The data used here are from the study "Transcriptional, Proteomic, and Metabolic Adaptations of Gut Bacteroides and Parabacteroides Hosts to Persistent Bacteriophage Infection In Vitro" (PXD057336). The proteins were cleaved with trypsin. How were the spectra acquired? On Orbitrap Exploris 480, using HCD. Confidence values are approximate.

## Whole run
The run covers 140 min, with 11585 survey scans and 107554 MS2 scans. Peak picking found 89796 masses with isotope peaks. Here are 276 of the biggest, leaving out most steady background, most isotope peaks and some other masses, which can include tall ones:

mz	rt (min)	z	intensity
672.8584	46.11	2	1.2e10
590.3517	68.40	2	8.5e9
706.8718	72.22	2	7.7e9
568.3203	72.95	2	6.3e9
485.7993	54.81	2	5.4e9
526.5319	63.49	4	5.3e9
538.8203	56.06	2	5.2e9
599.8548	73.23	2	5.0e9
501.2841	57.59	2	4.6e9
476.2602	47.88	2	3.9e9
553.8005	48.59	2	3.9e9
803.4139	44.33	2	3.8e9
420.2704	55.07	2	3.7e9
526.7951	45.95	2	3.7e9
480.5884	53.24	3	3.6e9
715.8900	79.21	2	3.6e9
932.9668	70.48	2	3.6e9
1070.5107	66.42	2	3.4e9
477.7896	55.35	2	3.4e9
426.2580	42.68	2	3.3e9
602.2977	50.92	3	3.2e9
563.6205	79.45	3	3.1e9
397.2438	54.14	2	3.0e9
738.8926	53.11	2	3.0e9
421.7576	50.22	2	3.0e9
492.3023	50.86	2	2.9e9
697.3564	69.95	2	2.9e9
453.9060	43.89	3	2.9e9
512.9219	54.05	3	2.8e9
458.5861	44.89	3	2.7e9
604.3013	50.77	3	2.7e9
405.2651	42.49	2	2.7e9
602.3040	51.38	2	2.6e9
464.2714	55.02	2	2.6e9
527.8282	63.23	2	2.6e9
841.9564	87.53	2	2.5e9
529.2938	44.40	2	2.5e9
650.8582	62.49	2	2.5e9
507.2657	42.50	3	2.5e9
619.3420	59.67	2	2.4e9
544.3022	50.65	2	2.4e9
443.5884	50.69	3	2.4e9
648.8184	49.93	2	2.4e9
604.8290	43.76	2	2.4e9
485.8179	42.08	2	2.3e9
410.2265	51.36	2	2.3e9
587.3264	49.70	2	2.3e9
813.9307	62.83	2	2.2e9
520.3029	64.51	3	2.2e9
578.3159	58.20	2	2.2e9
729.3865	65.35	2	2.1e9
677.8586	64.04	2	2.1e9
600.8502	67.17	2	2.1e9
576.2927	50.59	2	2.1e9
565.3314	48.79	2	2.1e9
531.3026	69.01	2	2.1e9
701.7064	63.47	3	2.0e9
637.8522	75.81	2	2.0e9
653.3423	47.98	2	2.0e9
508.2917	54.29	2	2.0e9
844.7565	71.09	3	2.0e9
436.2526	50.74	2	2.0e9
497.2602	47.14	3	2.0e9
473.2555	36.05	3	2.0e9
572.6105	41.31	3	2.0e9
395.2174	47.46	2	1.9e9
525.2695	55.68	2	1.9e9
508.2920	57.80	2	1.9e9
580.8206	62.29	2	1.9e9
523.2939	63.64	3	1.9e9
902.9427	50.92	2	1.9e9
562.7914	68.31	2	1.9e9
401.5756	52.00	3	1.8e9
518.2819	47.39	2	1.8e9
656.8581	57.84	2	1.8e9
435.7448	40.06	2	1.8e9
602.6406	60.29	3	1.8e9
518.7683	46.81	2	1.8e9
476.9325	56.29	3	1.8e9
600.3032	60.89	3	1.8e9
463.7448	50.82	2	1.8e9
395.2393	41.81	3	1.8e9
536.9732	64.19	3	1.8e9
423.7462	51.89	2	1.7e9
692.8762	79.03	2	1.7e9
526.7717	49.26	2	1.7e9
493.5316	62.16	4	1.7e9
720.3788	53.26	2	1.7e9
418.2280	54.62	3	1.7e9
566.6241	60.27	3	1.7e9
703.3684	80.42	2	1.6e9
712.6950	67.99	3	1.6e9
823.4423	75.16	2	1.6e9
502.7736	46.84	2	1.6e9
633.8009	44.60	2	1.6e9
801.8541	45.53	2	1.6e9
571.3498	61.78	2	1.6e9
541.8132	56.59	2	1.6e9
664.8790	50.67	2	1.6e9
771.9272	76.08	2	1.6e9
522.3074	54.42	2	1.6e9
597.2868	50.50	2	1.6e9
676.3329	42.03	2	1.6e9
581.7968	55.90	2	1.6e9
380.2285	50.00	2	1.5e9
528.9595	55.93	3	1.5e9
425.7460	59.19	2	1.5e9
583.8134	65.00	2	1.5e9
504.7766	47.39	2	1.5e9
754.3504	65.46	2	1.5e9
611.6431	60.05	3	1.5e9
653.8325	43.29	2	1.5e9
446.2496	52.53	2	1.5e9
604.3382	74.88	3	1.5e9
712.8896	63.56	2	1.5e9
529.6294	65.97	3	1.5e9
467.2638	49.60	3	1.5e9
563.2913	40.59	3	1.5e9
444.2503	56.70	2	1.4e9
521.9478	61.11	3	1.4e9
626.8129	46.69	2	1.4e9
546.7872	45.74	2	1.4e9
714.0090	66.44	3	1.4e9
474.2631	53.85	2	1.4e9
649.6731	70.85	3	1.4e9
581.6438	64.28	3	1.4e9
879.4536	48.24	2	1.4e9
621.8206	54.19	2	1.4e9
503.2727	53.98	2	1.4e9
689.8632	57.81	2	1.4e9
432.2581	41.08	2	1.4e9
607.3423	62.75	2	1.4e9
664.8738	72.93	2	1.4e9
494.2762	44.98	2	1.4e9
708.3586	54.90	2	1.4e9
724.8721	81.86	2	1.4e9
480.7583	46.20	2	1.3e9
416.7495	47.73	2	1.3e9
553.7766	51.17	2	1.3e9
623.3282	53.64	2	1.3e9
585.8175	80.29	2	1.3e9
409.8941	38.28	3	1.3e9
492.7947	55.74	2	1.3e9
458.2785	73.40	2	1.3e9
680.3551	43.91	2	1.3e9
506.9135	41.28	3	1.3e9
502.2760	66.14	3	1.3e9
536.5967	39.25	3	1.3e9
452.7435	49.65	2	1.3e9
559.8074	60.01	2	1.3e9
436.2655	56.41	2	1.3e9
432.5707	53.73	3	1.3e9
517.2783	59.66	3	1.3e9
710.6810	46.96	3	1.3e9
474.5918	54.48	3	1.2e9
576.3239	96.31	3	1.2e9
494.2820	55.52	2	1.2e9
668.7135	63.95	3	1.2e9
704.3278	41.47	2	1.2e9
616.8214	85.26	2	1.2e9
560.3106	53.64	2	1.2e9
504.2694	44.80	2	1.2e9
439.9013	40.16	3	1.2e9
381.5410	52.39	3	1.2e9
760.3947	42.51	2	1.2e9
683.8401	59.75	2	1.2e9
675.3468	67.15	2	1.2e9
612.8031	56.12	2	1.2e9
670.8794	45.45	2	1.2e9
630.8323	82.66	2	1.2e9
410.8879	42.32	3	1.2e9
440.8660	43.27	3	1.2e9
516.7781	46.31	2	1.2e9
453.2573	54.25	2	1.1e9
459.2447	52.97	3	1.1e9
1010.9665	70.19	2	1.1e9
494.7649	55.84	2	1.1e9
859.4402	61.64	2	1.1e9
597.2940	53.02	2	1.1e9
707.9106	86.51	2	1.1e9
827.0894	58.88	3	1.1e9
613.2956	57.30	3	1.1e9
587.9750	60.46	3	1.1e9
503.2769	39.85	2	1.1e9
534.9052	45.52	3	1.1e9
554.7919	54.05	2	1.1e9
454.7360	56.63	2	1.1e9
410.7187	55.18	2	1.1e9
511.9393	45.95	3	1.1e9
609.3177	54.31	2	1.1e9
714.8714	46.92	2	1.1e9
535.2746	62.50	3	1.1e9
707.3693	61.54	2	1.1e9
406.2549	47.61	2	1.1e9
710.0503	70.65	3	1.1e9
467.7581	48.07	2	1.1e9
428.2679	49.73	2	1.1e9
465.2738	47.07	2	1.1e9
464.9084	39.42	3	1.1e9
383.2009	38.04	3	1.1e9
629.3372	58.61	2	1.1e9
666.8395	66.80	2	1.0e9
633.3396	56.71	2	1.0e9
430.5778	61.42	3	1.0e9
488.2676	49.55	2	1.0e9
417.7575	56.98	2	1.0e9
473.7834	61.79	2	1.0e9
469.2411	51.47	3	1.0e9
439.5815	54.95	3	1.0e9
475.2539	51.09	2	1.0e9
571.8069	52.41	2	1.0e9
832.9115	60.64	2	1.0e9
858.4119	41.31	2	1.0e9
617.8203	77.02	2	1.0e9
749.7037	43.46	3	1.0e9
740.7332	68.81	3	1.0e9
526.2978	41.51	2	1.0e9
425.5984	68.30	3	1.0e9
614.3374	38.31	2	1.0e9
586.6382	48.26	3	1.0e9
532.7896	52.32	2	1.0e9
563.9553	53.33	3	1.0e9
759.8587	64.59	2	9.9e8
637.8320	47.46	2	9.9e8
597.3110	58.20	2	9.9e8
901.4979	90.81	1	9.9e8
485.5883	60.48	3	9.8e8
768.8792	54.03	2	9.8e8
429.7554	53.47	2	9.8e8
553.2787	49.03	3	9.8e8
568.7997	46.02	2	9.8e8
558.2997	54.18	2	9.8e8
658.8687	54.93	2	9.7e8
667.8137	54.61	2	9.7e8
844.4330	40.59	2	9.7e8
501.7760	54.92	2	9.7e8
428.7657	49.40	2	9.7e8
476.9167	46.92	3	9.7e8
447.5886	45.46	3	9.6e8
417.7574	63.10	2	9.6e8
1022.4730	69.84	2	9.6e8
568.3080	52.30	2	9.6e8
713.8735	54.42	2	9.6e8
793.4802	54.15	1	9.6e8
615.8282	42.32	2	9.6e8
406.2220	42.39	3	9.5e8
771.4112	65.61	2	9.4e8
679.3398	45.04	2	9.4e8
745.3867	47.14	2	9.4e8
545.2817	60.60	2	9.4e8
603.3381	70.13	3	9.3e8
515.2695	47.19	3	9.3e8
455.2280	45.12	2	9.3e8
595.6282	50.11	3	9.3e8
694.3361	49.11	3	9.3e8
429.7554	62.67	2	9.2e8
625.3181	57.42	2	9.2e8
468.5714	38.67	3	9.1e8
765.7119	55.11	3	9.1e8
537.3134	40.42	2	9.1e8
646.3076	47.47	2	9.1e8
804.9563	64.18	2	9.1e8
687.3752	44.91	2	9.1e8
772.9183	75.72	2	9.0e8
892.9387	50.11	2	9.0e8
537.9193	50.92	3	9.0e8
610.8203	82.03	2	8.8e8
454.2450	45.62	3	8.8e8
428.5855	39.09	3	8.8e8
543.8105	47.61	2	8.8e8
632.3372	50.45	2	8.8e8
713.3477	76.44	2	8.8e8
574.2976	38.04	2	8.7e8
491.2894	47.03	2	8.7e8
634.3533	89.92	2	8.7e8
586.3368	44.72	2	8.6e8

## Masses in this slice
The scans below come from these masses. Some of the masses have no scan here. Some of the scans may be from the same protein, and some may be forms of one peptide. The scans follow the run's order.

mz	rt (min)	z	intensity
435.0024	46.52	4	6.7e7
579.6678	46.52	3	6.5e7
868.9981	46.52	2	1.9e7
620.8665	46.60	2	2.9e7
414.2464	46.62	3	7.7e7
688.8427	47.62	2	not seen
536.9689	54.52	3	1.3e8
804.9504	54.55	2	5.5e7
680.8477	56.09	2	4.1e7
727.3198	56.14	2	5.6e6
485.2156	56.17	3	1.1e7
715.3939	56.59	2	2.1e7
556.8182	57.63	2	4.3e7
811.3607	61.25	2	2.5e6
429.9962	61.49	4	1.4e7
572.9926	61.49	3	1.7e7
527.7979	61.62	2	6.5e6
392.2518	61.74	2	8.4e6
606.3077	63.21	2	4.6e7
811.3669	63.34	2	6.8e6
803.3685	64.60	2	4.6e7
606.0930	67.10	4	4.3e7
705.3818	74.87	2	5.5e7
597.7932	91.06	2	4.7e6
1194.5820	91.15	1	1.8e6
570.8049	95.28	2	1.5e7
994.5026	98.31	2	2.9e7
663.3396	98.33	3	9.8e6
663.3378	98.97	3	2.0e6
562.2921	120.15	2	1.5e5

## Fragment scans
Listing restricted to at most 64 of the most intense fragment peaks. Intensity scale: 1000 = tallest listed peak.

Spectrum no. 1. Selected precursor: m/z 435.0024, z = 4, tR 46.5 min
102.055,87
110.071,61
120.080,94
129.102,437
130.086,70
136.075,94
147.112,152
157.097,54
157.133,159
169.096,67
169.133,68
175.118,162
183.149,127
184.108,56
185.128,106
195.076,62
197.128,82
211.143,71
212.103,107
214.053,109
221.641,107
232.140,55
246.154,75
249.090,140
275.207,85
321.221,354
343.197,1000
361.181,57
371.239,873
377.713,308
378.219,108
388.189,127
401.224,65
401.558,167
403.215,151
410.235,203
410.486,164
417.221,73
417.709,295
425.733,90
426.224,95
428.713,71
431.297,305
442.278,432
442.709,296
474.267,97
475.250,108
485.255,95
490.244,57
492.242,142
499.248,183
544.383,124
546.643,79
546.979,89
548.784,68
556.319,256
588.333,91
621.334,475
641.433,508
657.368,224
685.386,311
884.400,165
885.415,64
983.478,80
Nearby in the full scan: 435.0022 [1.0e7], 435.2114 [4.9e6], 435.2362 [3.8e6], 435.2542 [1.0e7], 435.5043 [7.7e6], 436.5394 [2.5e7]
Assignments: imm E = 102.055; y1-H2O = 129.102; y1-NH3 = 130.086; y1 = 147.112; a2 = 169.133; b2 = 197.128; y2 = 275.207; y6^2 = 321.221; y16^4 = 410.235; y16^4 M+1 = 410.486; y4 = 431.297; b10^2 = 492.242; y5 = 544.383; y16^3 = 546.643; y16^3 M+1 = 546.979; b11^2 = 548.784; y6 = 641.433; b10 = 983.478
Candidate sequences:
1. VPGDKQTGAEIPLGVKK | 0.99

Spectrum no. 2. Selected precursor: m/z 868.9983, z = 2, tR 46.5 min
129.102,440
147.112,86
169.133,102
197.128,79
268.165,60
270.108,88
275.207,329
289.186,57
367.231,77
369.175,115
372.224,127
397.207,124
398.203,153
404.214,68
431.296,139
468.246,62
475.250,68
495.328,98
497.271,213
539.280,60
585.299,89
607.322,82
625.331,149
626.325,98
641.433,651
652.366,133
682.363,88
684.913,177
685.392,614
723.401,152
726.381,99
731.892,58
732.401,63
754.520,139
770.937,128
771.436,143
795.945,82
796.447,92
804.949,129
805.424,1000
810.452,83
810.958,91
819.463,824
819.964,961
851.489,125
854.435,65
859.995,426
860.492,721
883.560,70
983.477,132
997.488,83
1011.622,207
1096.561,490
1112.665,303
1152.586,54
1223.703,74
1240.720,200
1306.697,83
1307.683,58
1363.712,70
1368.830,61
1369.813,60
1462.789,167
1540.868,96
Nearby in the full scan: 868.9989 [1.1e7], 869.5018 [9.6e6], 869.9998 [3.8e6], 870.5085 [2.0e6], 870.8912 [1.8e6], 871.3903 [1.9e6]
Same neutral mass as scan 1, at another charge and at about the same time. Recurring here: scan 1's b2, b10, y1, y2, y4 and y6.
Assignments: y1-H2O = 129.102; y1 = 147.112; a2 = 169.133; b2 = 197.128; int PLG = 268.165; int PGD = 270.108; y2 = 275.207; int PLGV = 367.231; b4 = 369.175; int PGDK = 398.203; y4 = 431.296; int PLGVK = 495.328; b5 = 497.271; b6-H2O = 607.322; b6 = 625.331; y6 = 641.433; b14^2 = 682.363; y13^2 = 684.913; b7 = 726.381; b15^2 = 731.892; b15^2 M+1 = 732.401; y7 = 754.520; y15^2 = 770.937; y15^2 M+1 = 771.436; b16^2 = 795.945; b16^2 M+1 = 796.447; y16-H2O^2 = 810.452; y16-H2O^2 M+1 = 810.958; y16^2 = 819.463; y16^2 M+1 = 819.964; b9 = 854.435; prec-H2O^2 = 859.995; prec-H2O^2 M+1 = 860.492; y8 = 883.560; b10 = 983.477; y10 = 1011.622; b11 = 1096.561; y11 = 1112.665; y12-NH3 = 1223.703; y12 = 1240.720; b13 = 1306.697; b14 = 1363.712; y13 = 1368.830; b15 = 1462.789; y15 = 1540.868
Candidate sequences:
1. VPGDKQTGAEIPLGVKK | 0.99

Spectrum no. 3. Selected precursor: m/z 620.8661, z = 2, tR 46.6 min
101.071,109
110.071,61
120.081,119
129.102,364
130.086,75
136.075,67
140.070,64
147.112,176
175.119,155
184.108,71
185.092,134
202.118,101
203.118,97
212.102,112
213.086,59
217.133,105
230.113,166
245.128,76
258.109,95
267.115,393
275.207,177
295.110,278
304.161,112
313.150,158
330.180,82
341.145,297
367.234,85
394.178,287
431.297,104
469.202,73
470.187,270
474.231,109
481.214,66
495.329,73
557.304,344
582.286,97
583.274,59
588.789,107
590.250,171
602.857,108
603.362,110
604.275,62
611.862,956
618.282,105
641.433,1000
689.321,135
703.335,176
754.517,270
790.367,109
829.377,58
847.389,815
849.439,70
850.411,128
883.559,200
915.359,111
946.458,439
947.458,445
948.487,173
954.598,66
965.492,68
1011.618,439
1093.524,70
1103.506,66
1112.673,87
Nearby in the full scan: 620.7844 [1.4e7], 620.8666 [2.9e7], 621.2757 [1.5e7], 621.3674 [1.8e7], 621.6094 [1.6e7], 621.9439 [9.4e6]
Compared with scan 1, the neutral mass is about 496.26 Da lighter. Recurring here: that scan's y1, y2, y4 and y6.
Assignments: a1 = 101.071; y1-H2O = 129.102; y1-NH3 = 130.086; y1 = 147.112; a2 = 202.118; b2-H2O = 212.102; b2-NH3 = 213.086; b2 = 230.113; int GAE = 258.109; y2 = 275.207; b4-NH3 = 341.145; int PLGV = 367.234; y4 = 431.297; b5-H2O = 469.202; b5-NH3 = 470.187; int PLGVK = 495.329; b6-H2O = 582.286; b6-NH3 = 583.274; prec-H2O^2 = 611.862; y6 = 641.433; y7 = 754.517; b9-H2O = 849.439; y8 = 883.559; y9 = 954.598; y10 = 1011.618; y11 = 1112.673
Candidate sequences:
1. QTGAEIPLGVKK | 0.99
Probably co-isolated: M[+15.9949]FVGTAAQEDR, charge 2, m/z 620.78; its peaks: y1 = 175.119; b2 = 295.110; b3 = 394.178; y5 = 618.282; y6 = 689.321; y7 = 790.367; y8 = 847.389; y9 = 946.458; y10 = 1093.524

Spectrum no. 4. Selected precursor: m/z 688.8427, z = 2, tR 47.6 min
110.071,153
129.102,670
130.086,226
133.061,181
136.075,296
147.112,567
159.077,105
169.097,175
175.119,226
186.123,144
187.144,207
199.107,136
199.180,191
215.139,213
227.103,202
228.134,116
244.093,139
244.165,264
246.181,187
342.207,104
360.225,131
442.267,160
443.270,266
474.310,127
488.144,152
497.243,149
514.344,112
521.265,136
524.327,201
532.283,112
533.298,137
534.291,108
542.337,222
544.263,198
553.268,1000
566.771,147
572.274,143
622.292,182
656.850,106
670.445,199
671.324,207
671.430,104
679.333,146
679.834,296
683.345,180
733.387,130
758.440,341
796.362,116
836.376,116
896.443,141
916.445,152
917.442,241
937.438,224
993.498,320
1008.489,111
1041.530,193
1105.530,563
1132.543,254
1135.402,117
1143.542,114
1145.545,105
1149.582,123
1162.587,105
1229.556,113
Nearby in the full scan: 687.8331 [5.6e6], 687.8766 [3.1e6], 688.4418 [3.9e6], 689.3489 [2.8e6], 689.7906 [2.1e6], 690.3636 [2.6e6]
Assignments: b2 = 159.077; y1 = 175.119; a3 = 244.165; y10-CH4SO^2 = 521.265; y10-H2O^2 = 544.263; y10^2 = 553.268; y5 = 622.292; prec-CH4SO^2 = 656.850; prec-H2O^2 = 679.834; y8 = 937.438; y10-CH4SO = 1041.530; y10 = 1105.530
Candidate sequences:
1. SAIPATDVQTM[+15.9949]AR | 0.99

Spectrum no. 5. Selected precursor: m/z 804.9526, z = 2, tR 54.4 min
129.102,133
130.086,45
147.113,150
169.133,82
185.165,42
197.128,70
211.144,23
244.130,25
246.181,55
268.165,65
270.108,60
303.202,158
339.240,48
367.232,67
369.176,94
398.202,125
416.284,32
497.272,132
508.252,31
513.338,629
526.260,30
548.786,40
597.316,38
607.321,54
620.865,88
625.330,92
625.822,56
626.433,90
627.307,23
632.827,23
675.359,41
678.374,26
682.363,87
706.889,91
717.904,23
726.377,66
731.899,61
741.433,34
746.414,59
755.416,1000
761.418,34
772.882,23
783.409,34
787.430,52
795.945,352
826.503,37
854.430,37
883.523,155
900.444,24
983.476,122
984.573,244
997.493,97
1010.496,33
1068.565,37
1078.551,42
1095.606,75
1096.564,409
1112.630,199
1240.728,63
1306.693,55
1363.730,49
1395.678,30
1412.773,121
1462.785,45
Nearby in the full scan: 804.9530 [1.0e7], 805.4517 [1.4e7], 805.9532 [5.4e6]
Compared with scan 1, the neutral mass is about 128.09 Da lighter. Recurring here: scan 1's b2, b10, b11^2 and y1. Moved by the same mass: that scan's y4 to 303.202 (y3 here), y5 to 416.284 (y4 here), y6 to 513.338 (y5 here).
Assignments: y1-H2O = 129.102; y1-NH3 = 130.086; y1 = 147.113; a2 = 169.133; b2 = 197.128; int IP = 211.144; int DK = 244.130; y2 = 246.181; int PLG = 268.165; int PGD = 270.108; y3 = 303.202; int PLGV = 367.232; b4 = 369.176; int PGDK = 398.202; y4 = 416.284; b5 = 497.272; y5 = 513.338; int PGDKQ = 526.260; b11^2 = 548.786; b12^2 = 597.316; b6-H2O = 607.321; y12^2 = 620.865; b6 = 625.330; int PGDKQT = 627.307; y13^2 = 678.374; b14^2 = 682.363; y14^2 = 706.889; b7 = 726.377; b15^2 = 731.899; y15-H2O^2 = 746.414; y15^2 = 755.416; prec-H2O^2 = 795.945; y8 = 826.503; b9 = 854.430; y9 = 883.523; b10 = 983.476; y10 = 984.573; a11 = 1068.565; b11-H2O = 1078.551; y11-NH3 = 1095.606; b11 = 1096.564; y11 = 1112.630; y12 = 1240.728; b13 = 1306.693; b14 = 1363.730; y14 = 1412.773; b15 = 1462.785
Candidate sequences:
1. VPGDKQTGAEIPLGVK | 0.99

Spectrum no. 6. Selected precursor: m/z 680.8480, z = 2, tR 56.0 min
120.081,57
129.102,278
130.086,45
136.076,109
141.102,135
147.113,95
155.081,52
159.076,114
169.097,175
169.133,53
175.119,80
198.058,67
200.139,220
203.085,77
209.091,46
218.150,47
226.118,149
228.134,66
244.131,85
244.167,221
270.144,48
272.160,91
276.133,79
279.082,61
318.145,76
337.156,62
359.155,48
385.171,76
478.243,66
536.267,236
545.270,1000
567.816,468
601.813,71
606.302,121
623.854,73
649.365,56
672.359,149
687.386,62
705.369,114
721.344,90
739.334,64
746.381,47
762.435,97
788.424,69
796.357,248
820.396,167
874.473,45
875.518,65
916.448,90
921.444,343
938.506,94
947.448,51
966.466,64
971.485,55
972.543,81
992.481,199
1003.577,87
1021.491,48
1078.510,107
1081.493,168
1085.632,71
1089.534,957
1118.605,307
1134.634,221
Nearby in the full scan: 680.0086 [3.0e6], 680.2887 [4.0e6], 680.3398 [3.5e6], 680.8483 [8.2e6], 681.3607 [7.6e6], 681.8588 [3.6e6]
Compared with scan 4, the neutral mass is about 15.99 Da lighter. Recurring here: scan 4's b2 and y1. Shifted by that mass, divided by the ion's charge: that scan's y5 to 606.302, y8 to 921.444, y10 to 1089.534, y10^2 to 545.270.
Assignments: int PA-CO = 141.102; b2 = 159.076; int PA = 169.097; y1 = 175.119; int VQ-CO = 200.139; int MA = 203.085; int VQ = 228.134; a3 = 244.167; int PAT = 270.144; b3 = 272.160; int PATD = 385.171; y4 = 478.243; y10-H2O^2 = 536.267; y10^2 = 545.270; y11^2 = 601.813; y5 = 606.302; y6 = 705.369; y7 = 820.396; y8 = 921.444; y9 = 992.481; y10 = 1089.534
Candidate sequences:
1. SAIPATDVQTMAR | 0.99

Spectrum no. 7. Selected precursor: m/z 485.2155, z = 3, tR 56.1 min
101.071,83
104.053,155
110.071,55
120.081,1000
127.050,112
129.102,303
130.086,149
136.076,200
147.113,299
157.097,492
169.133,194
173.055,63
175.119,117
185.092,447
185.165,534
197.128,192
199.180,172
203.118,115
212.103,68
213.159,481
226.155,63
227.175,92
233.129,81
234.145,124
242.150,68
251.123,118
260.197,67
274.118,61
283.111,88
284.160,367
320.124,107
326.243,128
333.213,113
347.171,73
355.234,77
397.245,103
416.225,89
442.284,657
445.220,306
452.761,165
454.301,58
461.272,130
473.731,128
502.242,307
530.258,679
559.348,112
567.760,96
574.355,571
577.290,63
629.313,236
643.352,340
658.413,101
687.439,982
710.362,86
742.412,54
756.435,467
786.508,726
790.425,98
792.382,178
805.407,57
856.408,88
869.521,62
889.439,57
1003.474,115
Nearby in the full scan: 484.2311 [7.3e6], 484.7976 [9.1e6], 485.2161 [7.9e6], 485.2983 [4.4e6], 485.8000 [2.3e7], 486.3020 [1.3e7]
Assignments: imm M = 104.053; imm H = 110.071; imm F = 120.081; imm Y = 136.076; b2 = 173.055; y1 = 175.119; int GGP = 212.103; b3 = 320.124; y7^2 = 445.220; y8^2 = 473.731; y9^2 = 502.242; y10^2 = 567.760; y5 = 629.313; y6 = 792.382; y7 = 889.439; y9 = 1003.474
Candidate sequences:
1. GDFMGGPYVSHMR | 0.99
Probably co-isolated: SPVILQVSK, charge 2, m/z 485.80; its peaks: y1 = 147.113; b2 = 185.092; y2 = 234.145; b3 = 284.160; y3 = 333.213; b4 = 397.245; y4 = 461.272; y5 = 574.355; y6 = 687.439; y7 = 786.508

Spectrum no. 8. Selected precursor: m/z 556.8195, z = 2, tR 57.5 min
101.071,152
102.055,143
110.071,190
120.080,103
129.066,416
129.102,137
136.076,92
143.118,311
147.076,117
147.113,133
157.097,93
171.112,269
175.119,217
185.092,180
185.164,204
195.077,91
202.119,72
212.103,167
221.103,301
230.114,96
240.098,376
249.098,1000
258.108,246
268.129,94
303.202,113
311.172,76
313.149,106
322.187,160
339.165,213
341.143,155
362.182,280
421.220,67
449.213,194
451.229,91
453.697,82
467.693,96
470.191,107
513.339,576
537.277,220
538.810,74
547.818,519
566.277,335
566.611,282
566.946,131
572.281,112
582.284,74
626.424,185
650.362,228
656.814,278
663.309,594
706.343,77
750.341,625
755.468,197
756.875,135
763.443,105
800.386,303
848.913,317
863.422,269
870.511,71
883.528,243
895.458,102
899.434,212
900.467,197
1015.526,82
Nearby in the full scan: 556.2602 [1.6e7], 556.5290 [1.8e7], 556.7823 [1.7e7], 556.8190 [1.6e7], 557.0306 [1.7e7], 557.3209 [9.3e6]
Compared with scan 3, this peptide measures about 128.09 Da lighter. Shared peaks include that scan's b2 and y1. Shifted by that mass: that scan's y4 to 303.202 (y3 here), y6 to 513.339 (y5 here), y7 to 626.424 (y6 here), y8 to 755.468 (y7 here), y10 to 883.528 (y9 here).
Assignments: a1 = 101.071; imm E = 102.055; y1-H2O = 129.102; y1 = 147.113; a2 = 202.119; b2-H2O = 212.103; b2 = 230.114; int GAE-H2O = 240.098; int GAE = 258.108; y3 = 303.202; b4-NH3 = 341.143; b5-NH3 = 470.191; y5 = 513.339; prec-H2O^2 = 547.818; b6-H2O = 582.284; y6 = 626.424; y7 = 755.468; y9 = 883.528
Candidate sequences:
1. QTGAEIPLGVK | 0.99

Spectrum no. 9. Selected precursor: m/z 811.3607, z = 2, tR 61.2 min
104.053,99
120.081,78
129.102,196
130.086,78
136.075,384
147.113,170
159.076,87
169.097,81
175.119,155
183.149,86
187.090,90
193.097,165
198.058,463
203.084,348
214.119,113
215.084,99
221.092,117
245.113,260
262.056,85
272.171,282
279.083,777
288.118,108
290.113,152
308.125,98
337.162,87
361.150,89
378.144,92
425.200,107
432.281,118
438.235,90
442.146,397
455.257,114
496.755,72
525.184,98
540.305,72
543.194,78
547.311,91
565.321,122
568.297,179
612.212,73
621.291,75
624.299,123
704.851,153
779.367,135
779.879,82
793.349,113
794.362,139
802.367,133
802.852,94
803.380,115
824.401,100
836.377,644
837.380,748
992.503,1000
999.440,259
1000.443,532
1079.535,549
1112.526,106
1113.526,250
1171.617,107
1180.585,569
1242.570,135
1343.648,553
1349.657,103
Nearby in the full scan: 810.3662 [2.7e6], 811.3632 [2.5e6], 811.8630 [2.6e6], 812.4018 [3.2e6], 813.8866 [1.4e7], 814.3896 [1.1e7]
Assignments: imm M = 104.053; y1-H2O = 129.102; y1-NH3 = 130.086; imm Y = 136.075; y1 = 147.113; int PA = 169.097; b2-CH4SO = 215.084; b2 = 279.083; int DAT = 288.118; y4 = 432.281; b3 = 442.146; y9^2 = 496.755; b4-H2O = 525.184; b4 = 543.194; y5 = 547.311; b5-H2O = 612.212; prec-CH4SO^2 = 779.367; prec-H2O^2 = 802.367; prec-NH3^2 = 802.852; y9 = 992.503; y10 = 1079.535; y11 = 1180.585; y12 = 1343.648
Candidate sequences:
1. MM[+15.9949]YTSPANYDATLK | 0.80
2. M[+15.9949]MYTSPANYDATLK | 0.20
The fragments leave the site open.
Probably co-isolated: GYSAELYPDGEAGYK, charge 2, m/z 810.36; its peaks: b2 = 221.092; b3 = 308.125; y4 = 438.235; b6 = 621.291; y6 = 624.299; y8 = 836.377; y9 = 999.440; y10 = 1112.526

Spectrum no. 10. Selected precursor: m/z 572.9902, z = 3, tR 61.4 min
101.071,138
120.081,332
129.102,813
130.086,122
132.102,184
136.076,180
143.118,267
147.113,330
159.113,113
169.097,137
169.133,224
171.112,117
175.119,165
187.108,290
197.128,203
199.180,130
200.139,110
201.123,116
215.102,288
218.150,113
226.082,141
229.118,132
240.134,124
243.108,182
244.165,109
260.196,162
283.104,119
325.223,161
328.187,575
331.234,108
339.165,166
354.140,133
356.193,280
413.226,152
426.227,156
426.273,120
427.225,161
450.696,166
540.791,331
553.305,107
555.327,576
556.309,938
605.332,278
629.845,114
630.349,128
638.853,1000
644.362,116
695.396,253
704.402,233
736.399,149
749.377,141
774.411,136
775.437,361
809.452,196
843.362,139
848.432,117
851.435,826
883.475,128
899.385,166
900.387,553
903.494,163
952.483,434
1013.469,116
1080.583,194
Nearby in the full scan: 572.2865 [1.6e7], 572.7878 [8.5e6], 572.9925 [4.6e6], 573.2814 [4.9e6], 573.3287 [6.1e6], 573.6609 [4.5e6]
Assignments: y1 = 175.119; a2 = 187.108; b2 = 215.102; int PVK = 325.223; b3 = 328.187; int PVKT = 426.273; y9^2 = 540.791; y11-H2O^2 = 629.845; y11-H2O^2 M+1 = 630.349; y11^2 = 638.853; y12^2 = 695.396; y14^2 = 809.452; y7 = 851.435; y8 = 952.483; y9 = 1080.583
Candidate sequences:
1. VDILPVKTPEEAIHR | 0.99

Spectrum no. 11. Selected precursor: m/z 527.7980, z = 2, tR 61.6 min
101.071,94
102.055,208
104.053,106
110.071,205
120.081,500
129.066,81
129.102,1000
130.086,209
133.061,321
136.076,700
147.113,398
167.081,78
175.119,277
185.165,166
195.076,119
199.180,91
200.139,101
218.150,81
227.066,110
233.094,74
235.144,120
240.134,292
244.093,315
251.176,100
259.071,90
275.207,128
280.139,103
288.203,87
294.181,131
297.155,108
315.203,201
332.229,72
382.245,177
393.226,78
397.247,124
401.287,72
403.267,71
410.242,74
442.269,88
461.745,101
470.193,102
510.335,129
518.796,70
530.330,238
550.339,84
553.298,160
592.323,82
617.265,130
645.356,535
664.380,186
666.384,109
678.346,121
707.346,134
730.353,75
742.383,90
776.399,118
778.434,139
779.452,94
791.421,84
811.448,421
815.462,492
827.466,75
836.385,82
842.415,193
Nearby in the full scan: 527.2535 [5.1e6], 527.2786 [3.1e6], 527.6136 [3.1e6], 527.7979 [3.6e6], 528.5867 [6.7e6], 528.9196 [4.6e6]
Assignments: imm Q = 101.071; imm E = 102.055; y1 = 175.119; b2 = 240.134; y2 = 288.203; b3 = 297.155; a4 = 382.245; y3 = 401.287; b4 = 410.242; prec-H2O^2 = 518.796; y4 = 530.330; y5 = 645.356; y7 = 815.462
Candidate sequences:
1. [-17.0265]-QKGIDEIIR | 0.99

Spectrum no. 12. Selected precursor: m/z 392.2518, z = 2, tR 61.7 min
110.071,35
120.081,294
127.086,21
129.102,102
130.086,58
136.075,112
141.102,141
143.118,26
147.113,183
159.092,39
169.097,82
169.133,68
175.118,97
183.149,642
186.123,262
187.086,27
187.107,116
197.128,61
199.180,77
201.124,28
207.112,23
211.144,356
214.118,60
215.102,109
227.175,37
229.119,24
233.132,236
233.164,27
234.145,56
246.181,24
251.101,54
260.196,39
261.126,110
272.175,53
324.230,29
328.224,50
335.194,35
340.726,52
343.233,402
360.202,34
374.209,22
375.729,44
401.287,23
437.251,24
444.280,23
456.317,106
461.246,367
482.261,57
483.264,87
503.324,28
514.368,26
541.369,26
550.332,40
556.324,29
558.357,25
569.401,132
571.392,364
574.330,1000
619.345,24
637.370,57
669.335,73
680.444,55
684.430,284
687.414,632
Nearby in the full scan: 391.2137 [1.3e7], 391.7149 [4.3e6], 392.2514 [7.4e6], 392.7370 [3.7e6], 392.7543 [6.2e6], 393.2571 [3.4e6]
Assignments: y1-H2O = 129.102; y1-NH3 = 130.086; y1 = 147.113; a2 = 187.107; b2 = 215.102; y2 = 246.181; y3 = 343.233; y4 = 456.317; y5 = 569.401; y6 = 684.430
Candidate sequences:
1. VDILPVK | 0.99

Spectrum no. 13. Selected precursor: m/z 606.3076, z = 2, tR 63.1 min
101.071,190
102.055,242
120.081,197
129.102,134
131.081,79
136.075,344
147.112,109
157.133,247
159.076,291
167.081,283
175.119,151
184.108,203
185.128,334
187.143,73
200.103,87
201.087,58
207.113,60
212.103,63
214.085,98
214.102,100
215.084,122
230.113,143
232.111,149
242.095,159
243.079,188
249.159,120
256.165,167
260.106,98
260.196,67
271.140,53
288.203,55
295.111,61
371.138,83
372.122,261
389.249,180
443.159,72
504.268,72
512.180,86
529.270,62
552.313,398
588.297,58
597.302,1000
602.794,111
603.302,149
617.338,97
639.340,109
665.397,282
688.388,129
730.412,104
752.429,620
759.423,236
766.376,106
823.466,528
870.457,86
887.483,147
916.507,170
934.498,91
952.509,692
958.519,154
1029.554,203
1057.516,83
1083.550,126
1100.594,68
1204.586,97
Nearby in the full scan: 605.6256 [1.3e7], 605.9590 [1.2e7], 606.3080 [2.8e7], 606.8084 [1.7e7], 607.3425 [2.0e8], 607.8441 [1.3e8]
Assignments: a1 = 101.071; imm E = 102.055; int AS-CO = 131.081; imm Y = 136.075; int AS = 159.076; y1 = 175.119; int EA = 201.087; a2 = 232.111; b2-H2O = 242.095; b2-NH3 = 243.079; b2 = 260.106; y2 = 288.203; b3-H2O = 371.138; b3-NH3 = 372.122; y3 = 389.249; b4-NH3 = 443.159; y4 = 552.313; prec-H2O^2 = 597.302; y5 = 665.397; y6 = 752.429; y7 = 823.466; y8-H2O = 934.498; y8 = 952.509; y9 = 1083.550
Candidate sequences:
1. QMEASLYTLR | 0.99

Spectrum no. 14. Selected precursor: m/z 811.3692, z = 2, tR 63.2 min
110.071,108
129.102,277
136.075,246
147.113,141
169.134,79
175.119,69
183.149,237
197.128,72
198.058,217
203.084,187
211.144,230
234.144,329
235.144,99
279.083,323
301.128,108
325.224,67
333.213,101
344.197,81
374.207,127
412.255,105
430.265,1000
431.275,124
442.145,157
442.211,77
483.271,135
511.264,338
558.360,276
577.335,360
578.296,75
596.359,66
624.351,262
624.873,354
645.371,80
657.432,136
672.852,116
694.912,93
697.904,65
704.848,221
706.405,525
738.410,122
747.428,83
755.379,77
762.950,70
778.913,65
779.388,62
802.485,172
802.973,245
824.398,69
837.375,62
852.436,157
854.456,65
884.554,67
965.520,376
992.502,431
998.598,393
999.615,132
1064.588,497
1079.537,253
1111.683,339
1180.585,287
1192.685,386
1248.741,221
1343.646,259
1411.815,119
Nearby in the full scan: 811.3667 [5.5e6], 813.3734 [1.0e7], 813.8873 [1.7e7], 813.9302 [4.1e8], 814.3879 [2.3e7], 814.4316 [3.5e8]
Assignments: y1-H2O = 129.102; imm Y = 136.075; y1 = 147.113; b2 = 279.083; b3 = 442.145; y9 = 992.502; y10 = 1079.537; y11 = 1180.585; y12 = 1343.646
Candidate sequences:
1. MM[+15.9949]YTSPANYDATLK | 0.50
2. M[+15.9949]MYTSPANYDATLK | 0.40
The fragments leave the site open.

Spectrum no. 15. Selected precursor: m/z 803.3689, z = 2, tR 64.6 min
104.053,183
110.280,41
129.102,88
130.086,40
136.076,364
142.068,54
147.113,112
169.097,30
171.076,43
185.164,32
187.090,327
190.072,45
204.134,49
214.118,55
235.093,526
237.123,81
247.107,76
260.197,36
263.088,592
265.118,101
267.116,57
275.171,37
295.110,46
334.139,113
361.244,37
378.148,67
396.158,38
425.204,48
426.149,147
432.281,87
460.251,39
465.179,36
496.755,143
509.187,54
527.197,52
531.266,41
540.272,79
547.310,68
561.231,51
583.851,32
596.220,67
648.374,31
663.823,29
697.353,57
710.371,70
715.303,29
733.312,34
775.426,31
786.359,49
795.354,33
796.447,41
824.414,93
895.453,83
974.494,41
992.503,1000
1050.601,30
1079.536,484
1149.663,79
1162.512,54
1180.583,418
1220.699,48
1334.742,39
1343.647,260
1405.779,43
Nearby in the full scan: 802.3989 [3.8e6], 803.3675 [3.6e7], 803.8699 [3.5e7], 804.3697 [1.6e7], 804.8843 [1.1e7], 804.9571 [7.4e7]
Assignments: imm M = 104.053; y1-H2O = 129.102; y1-NH3 = 130.086; imm Y = 136.076; y1 = 147.113; int PA = 169.097; a2 = 235.093; int YT-CO = 237.123; int YT-H2O = 247.107; y2 = 260.197; b2 = 263.088; int YT = 265.118; int MY-CO = 267.116; int MY = 295.110; y3 = 361.244; int MYT-H2O = 378.148; int MYT = 396.158; b3 = 426.149; y4 = 432.281; y9^2 = 496.755; b4-H2O = 509.187; b4 = 527.197; y10-H2O^2 = 531.266; y10^2 = 540.272; y5 = 547.310; int PANYD = 561.231; b5-H2O = 596.220; y6 = 710.371; y7 = 824.414; y8 = 895.453; y9-H2O = 974.494; y9 = 992.503; y10 = 1079.536; y11 = 1180.583; y12 = 1343.647
Candidate sequences:
1. MMYTSPANYDATLK | 0.99

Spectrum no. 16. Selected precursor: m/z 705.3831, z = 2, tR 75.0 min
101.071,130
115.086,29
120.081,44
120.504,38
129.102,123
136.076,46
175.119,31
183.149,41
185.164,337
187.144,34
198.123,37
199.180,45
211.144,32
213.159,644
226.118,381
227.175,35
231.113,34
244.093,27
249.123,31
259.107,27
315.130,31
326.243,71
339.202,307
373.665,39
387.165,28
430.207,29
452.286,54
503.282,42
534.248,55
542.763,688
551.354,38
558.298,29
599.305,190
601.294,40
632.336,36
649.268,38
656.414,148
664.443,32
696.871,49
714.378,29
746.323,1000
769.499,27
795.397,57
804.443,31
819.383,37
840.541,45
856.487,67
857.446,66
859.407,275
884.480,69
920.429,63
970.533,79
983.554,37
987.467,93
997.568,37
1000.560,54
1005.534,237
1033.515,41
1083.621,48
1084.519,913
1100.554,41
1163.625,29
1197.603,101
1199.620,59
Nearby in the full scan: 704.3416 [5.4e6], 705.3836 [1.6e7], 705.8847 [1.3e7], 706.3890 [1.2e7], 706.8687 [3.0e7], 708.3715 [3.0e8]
Assignments: imm Q = 101.071; y1 = 175.119; int LP-CO = 183.149; a2 = 185.164; int PQ-CO = 198.123; int IL-CO = 199.180; int LP = 211.144; b2 = 213.159; int PQ = 226.118; int IL = 227.175; b3 = 326.243; int LPQ = 339.202; y7^2 = 373.665; y8^2 = 430.207; int ILPQ = 452.286; y10-NH3^2 = 534.248; y10^2 = 542.763; b5 = 551.354; y11^2 = 599.305; y6 = 649.268; b6 = 664.443; prec-NH3^2 = 696.871; y7 = 746.323; y8 = 859.407; y9 = 987.467; y10 = 1084.519; y11 = 1197.603
Candidate sequences:
1. VILPQLPGC[+57.0215]EAGR | 0.99
Probably co-isolated: LDRNTTGVLLLTNDGDLASK, charge 3, m/z 706.05; its peaks: y8 = 819.383; b8 = 857.446; y9 = 920.429; b9 = 970.533; y10 = 1033.515

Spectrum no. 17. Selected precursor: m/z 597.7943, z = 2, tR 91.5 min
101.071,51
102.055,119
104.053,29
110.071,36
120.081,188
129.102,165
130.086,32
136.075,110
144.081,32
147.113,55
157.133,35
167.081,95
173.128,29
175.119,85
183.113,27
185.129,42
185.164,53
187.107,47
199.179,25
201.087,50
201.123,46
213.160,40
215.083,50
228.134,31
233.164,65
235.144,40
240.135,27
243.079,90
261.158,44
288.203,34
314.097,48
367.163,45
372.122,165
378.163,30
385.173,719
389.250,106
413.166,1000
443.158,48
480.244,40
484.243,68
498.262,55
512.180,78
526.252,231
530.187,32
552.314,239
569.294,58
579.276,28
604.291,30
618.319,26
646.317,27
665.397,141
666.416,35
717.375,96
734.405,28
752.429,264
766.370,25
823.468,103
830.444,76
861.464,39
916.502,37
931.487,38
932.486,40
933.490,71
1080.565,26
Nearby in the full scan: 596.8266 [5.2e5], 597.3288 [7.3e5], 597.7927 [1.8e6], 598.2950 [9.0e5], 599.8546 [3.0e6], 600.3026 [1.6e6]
Against scan 13, this peptide measures about 17.03 Da lighter. Shared peaks include that scan's y1, y2, y3, y4, y5, y6 and y7. Moved by the same mass: that scan's b2 to 243.079.
Assignments: imm Q = 101.071; imm E = 102.055; imm M = 104.053; imm Y = 136.075; y1 = 175.119; a2 = 215.083; b2 = 243.079; y2 = 288.203; b3 = 372.122; y3 = 389.250; b4 = 443.158; b5-H2O = 512.180; b5 = 530.187; y4 = 552.314; y5 = 665.397; y6 = 752.429; y7 = 823.468
Candidate sequences:
1. [-17.0265]-QMEASLYTLR | 0.99

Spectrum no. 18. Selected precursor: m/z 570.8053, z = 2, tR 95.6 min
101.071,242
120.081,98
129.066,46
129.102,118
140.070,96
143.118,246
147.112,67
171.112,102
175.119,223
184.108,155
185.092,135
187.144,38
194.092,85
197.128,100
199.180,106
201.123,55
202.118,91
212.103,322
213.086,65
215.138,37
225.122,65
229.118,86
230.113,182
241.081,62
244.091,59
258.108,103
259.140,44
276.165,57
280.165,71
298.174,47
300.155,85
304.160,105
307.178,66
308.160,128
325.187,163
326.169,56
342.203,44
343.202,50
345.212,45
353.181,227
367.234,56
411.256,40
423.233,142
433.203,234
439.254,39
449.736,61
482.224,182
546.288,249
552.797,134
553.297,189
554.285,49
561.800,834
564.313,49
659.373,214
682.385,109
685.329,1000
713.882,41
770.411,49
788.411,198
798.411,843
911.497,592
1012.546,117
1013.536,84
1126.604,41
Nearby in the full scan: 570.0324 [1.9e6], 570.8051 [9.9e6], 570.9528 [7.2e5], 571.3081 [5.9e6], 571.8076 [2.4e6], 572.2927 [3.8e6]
Assignments: a1 = 101.071; imm F = 120.081; y1 = 175.119; int TI-CO = 187.144; int TI-H2O = 197.128; int ID-CO = 201.123; a2 = 202.118; b2-H2O = 212.103; b2-NH3 = 213.086; int TI = 215.138; int ID = 229.118; b2 = 230.113; y2-NH3 = 259.140; y2 = 276.165; b3-H2O = 325.187; b3-NH3 = 326.169; int IID = 342.203; y3 = 423.233; b4-NH3 = 439.254; b5-H2O = 553.297; b5-NH3 = 554.285; prec-H2O^2 = 561.800; y5 = 685.329; y6 = 798.411; y7 = 911.497; y8 = 1012.546
Candidate sequences:
1. QTIIDFFTR | 0.99

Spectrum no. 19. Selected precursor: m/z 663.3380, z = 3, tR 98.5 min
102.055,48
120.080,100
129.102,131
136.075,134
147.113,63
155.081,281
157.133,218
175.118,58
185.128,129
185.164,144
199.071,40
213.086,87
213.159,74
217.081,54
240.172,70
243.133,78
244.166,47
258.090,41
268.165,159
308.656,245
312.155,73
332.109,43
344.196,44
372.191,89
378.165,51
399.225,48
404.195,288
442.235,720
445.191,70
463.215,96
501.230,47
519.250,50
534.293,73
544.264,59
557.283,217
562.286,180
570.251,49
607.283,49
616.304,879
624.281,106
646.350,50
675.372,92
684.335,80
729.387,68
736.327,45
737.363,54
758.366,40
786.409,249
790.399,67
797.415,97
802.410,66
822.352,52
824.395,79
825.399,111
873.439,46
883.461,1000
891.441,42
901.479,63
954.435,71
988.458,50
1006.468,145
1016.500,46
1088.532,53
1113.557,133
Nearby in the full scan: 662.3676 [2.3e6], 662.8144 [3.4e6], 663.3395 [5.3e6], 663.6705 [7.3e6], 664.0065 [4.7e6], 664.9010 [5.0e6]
Assignments: imm E = 102.055; imm Y = 136.075; int PG = 155.081; a2 = 157.133; y1 = 175.118; b2 = 185.128; int VL-CO = 185.164; int DT-H2O = 199.071; int VL = 213.159; int DT = 217.081; int PGL = 268.165; y5^2 = 308.656; int DVP = 312.155; int DTD = 332.109; int YDV = 378.165; y8^2 = 442.235; int LDTD = 445.191; b4 = 463.215; y4 = 519.250; a5 = 534.293; b5 = 562.286; y5 = 616.304; b6 = 675.372; y6 = 729.387; y7 = 786.409; b7 = 790.399; b8-H2O = 873.439; y8 = 883.461; b8 = 891.441; b9-H2O = 988.458; b9 = 1006.468
Candidate sequences:
1. ALYDVLDTDVPGLPQSER | 0.99

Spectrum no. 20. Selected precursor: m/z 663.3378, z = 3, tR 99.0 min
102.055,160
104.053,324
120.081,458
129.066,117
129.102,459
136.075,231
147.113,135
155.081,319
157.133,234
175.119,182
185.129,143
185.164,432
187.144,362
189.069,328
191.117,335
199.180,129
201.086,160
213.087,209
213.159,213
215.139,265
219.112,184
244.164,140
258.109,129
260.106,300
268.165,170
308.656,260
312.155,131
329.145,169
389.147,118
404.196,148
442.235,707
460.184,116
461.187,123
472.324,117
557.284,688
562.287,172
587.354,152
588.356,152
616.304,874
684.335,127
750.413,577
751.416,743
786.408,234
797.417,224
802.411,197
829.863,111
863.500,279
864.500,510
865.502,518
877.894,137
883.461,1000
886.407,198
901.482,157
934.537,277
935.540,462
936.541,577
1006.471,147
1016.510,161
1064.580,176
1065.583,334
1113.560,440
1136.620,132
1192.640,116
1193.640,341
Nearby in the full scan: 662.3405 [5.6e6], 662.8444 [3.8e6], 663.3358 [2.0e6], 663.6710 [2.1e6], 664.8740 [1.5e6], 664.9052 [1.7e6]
The same precursor as scan 19 and at about the same time. The peaks in common include that scan's b5, b9, y1, y5, y5^2, y7, y8 and y8^2.
Assignments: imm E = 102.055; imm Y = 136.075; a2 = 157.133; y1 = 175.119; b2 = 185.129; int PGL = 268.165; y5^2 = 308.656; int DVP = 312.155; y8^2 = 442.235; b5 = 562.287; y5 = 616.304; y7 = 786.408; y8 = 883.461; b9 = 1006.471
Candidate sequences:
1. ALYDVLDTDVPGLPQSER | 0.90

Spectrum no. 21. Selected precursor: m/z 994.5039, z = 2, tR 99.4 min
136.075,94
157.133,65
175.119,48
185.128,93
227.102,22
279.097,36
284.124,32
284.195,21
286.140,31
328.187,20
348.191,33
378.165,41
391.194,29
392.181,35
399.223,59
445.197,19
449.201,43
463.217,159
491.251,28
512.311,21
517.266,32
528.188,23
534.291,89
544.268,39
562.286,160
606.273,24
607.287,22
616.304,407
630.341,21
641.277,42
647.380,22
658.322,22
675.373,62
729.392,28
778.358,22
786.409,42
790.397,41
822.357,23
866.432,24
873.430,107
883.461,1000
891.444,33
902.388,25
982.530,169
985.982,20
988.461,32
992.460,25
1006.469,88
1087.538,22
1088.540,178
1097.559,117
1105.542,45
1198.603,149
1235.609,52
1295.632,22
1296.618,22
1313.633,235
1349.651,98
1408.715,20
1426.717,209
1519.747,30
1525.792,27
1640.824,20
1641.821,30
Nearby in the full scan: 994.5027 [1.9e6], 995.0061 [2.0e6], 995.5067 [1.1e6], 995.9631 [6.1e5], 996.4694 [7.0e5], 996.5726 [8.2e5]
The same neutral mass as scan 19, at another charge. The peaks in common include scan 19's b7, b8, b9, y1, y5, y6, y7 and y8.
Assignments: imm Y = 136.075; a2 = 157.133; y1 = 175.119; b2 = 185.128; int YD = 279.097; int DVL = 328.187; b3 = 348.191; int YDV = 378.165; y3 = 391.194; int LYD = 392.181; b4 = 463.217; int LYDV = 491.251; a5 = 534.291; b5 = 562.286; y5 = 616.304; a6 = 647.380; b6 = 675.373; y6 = 729.392; y7 = 786.409; b7 = 790.397; y8-NH3 = 866.432; b8-H2O = 873.430; y8 = 883.461; b8 = 891.444; y9 = 982.530; prec-NH3^2 = 985.982; b9-H2O = 988.461; b9 = 1006.469; b10-H2O = 1087.538; y10 = 1097.559; b10 = 1105.542; y11 = 1198.603; y12-H2O = 1295.632; y12 = 1313.633; y13-H2O = 1408.715; y13 = 1426.717; y14 = 1525.792; y15 = 1640.824; y15 M+1 = 1641.821
Candidate sequences:
1. ALYDVLDTDVPGLPQSER | 0.99

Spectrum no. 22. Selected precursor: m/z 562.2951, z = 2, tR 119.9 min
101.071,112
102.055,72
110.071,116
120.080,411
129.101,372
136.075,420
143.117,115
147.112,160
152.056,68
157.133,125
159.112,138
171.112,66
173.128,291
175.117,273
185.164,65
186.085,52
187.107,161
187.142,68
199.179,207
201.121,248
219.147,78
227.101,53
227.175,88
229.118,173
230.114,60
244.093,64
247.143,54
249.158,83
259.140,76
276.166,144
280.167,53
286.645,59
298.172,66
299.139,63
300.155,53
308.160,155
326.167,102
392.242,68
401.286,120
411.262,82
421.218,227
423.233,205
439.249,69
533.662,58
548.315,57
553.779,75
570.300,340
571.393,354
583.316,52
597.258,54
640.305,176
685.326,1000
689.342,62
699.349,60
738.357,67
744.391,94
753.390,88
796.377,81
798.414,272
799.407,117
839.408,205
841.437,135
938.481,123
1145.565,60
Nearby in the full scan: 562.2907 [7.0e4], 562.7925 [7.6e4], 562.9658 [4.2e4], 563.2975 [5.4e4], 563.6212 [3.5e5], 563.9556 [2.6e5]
Against scan 18, this peptide measures about 17.02 Da lighter. The peaks in common include scan 18's y1, y2, y3, y5 and y6.
Assignments: imm Q = 101.071; imm F = 120.080; y1 = 175.117; y2-NH3 = 259.140; y2 = 276.166; a3 = 298.172; b3-H2O = 308.160; b3 = 326.167; y3 = 423.233; b4 = 439.249; prec-NH3^2 = 553.779; y4 = 570.300; y5 = 685.326; y6 = 798.414
Candidate sequences:
1. [-17.0265]-QTIIDFFTR | 0.99

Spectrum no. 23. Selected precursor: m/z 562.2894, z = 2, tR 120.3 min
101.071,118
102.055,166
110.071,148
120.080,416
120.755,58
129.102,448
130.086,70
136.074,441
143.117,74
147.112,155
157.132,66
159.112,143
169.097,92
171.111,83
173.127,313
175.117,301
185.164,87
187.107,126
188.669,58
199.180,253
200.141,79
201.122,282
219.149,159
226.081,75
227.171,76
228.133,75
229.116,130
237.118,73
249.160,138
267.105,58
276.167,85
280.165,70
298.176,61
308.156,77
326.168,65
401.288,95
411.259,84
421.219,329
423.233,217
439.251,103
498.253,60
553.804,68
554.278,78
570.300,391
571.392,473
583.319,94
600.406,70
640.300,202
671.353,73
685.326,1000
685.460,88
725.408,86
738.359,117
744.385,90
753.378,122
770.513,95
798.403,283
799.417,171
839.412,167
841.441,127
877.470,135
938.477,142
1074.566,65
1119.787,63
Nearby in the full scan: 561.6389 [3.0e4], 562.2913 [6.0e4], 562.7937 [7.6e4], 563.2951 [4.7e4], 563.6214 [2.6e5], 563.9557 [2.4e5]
Same precursor as scan 22 and at about the same time. Shared peaks include scan 22's b3, b4, y1, y2, y3, y4, y5 and y6.
Assignments: imm Q = 101.071; imm F = 120.080; y1 = 175.117; y2 = 276.167; a3 = 298.176; b3-H2O = 308.156; b3 = 326.168; a4 = 411.259; y3 = 423.233; b4 = 439.251; b5 = 554.278; y4 = 570.300; y5 = 685.326; y6 = 798.403
Candidate sequences:
1. [-17.0265]-QTIIDFFTR | 0.99

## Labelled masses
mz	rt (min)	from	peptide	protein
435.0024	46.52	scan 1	VPGDKQTGAEIPLGVKK	DUF4837 family protein (A0A6N2XDY2)
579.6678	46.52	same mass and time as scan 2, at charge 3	VPGDKQTGAEIPLGVKK	DUF4837 family protein (A0A6N2XDY2)
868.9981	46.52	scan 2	VPGDKQTGAEIPLGVKK	DUF4837 family protein (A0A6N2XDY2)
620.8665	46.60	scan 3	QTGAEIPLGVKK	DUF4837 family protein (A0A6N2XDY2)
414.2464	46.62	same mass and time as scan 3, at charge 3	QTGAEIPLGVKK	DUF4837 family protein (A0A6N2XDY2)
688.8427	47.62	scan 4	SAIPATDVQTM[+15.9949]AR	Bifunctional phosphatase/peptidyl-prolyl cis-trans isomerase (A0A6N2WLJ8)
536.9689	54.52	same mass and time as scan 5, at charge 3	VPGDKQTGAEIPLGVK	DUF4837 family protein (A0A6N2XDY2)
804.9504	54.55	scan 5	VPGDKQTGAEIPLGVK	DUF4837 family protein (A0A6N2XDY2)
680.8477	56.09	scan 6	SAIPATDVQTMAR	Bifunctional phosphatase/peptidyl-prolyl cis-trans isomerase (A0A6N2WLJ8)
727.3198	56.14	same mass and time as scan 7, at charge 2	GDFMGGPYVSHMR	DUF4837 family protein (A0A6N2XDY2)
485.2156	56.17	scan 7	GDFMGGPYVSHMR	DUF4837 family protein (A0A6N2XDY2)
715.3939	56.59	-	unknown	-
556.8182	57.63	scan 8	QTGAEIPLGVK	DUF4837 family protein (A0A6N2XDY2)
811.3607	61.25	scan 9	MM[+15.9949]YTSPANYDATLK (site uncertain)	DUF4837 family protein (A0A6N2XDY2)
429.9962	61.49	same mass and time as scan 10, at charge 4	VDILPVKTPEEAIHR	Bifunctional phosphatase/peptidyl-prolyl cis-trans isomerase (A0A6N2WLJ8)
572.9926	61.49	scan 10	VDILPVKTPEEAIHR	Bifunctional phosphatase/peptidyl-prolyl cis-trans isomerase (A0A6N2WLJ8)
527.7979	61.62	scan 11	[-17.0265]-QKGIDEIIR	Bifunctional phosphatase/peptidyl-prolyl cis-trans isomerase (A0A6N2WLJ8)
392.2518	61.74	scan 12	VDILPVK	Bifunctional phosphatase/peptidyl-prolyl cis-trans isomerase (A0A6N2WLJ8)
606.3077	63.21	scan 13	QMEASLYTLR	DUF4837 family protein (A0A6N2XDY2)
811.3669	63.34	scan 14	MM[+15.9949]YTSPANYDATLK (site uncertain)	DUF4837 family protein (A0A6N2XDY2)
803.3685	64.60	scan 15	MMYTSPANYDATLK	DUF4837 family protein (A0A6N2XDY2)
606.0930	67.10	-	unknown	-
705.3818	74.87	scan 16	VILPQLPGC[+57.0215]EAGR	Bifunctional phosphatase/peptidyl-prolyl cis-trans isomerase (A0A6N2WLJ8)
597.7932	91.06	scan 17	[-17.0265]-QMEASLYTLR	DUF4837 family protein (A0A6N2XDY2)
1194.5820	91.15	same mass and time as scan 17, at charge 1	[-17.0265]-QMEASLYTLR	DUF4837 family protein (A0A6N2XDY2)
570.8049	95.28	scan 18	QTIIDFFTR	DUF4837 family protein (A0A6N2XDY2)
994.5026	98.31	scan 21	ALYDVLDTDVPGLPQSER	DUF4837 family protein (A0A6N2XDY2)
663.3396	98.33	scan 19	ALYDVLDTDVPGLPQSER	DUF4837 family protein (A0A6N2XDY2)
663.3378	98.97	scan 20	ALYDVLDTDVPGLPQSER	DUF4837 family protein (A0A6N2XDY2)
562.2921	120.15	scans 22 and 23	[-17.0265]-QTIIDFFTR	DUF4837 family protein (A0A6N2XDY2)

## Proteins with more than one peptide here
- Scans 1, 2, 3, 5, 7, 8, 9, 13, 14, 15, 17, 18, 19, 20, 21, 22 and 23: 9 peptides of DUF4837 family protein (BILFYP9_04503, A0A6N2XDY2, Bacteroides intestinalis). These scans cover residues 55-72, 76-89, 141-149, 277-289 and 317-343 of its 353 residues.
- Scans 4, 6, 10, 11, 12 and 16: 5 peptides of Bifunctional phosphatase/peptidyl-prolyl cis-trans isomerase (BILFYP9_03333, A0A6N2WLJ8, Bacteroides intestinalis). These scans cover residues 83-95, 131-145, 161-173 and 189-197 of its 261 residues.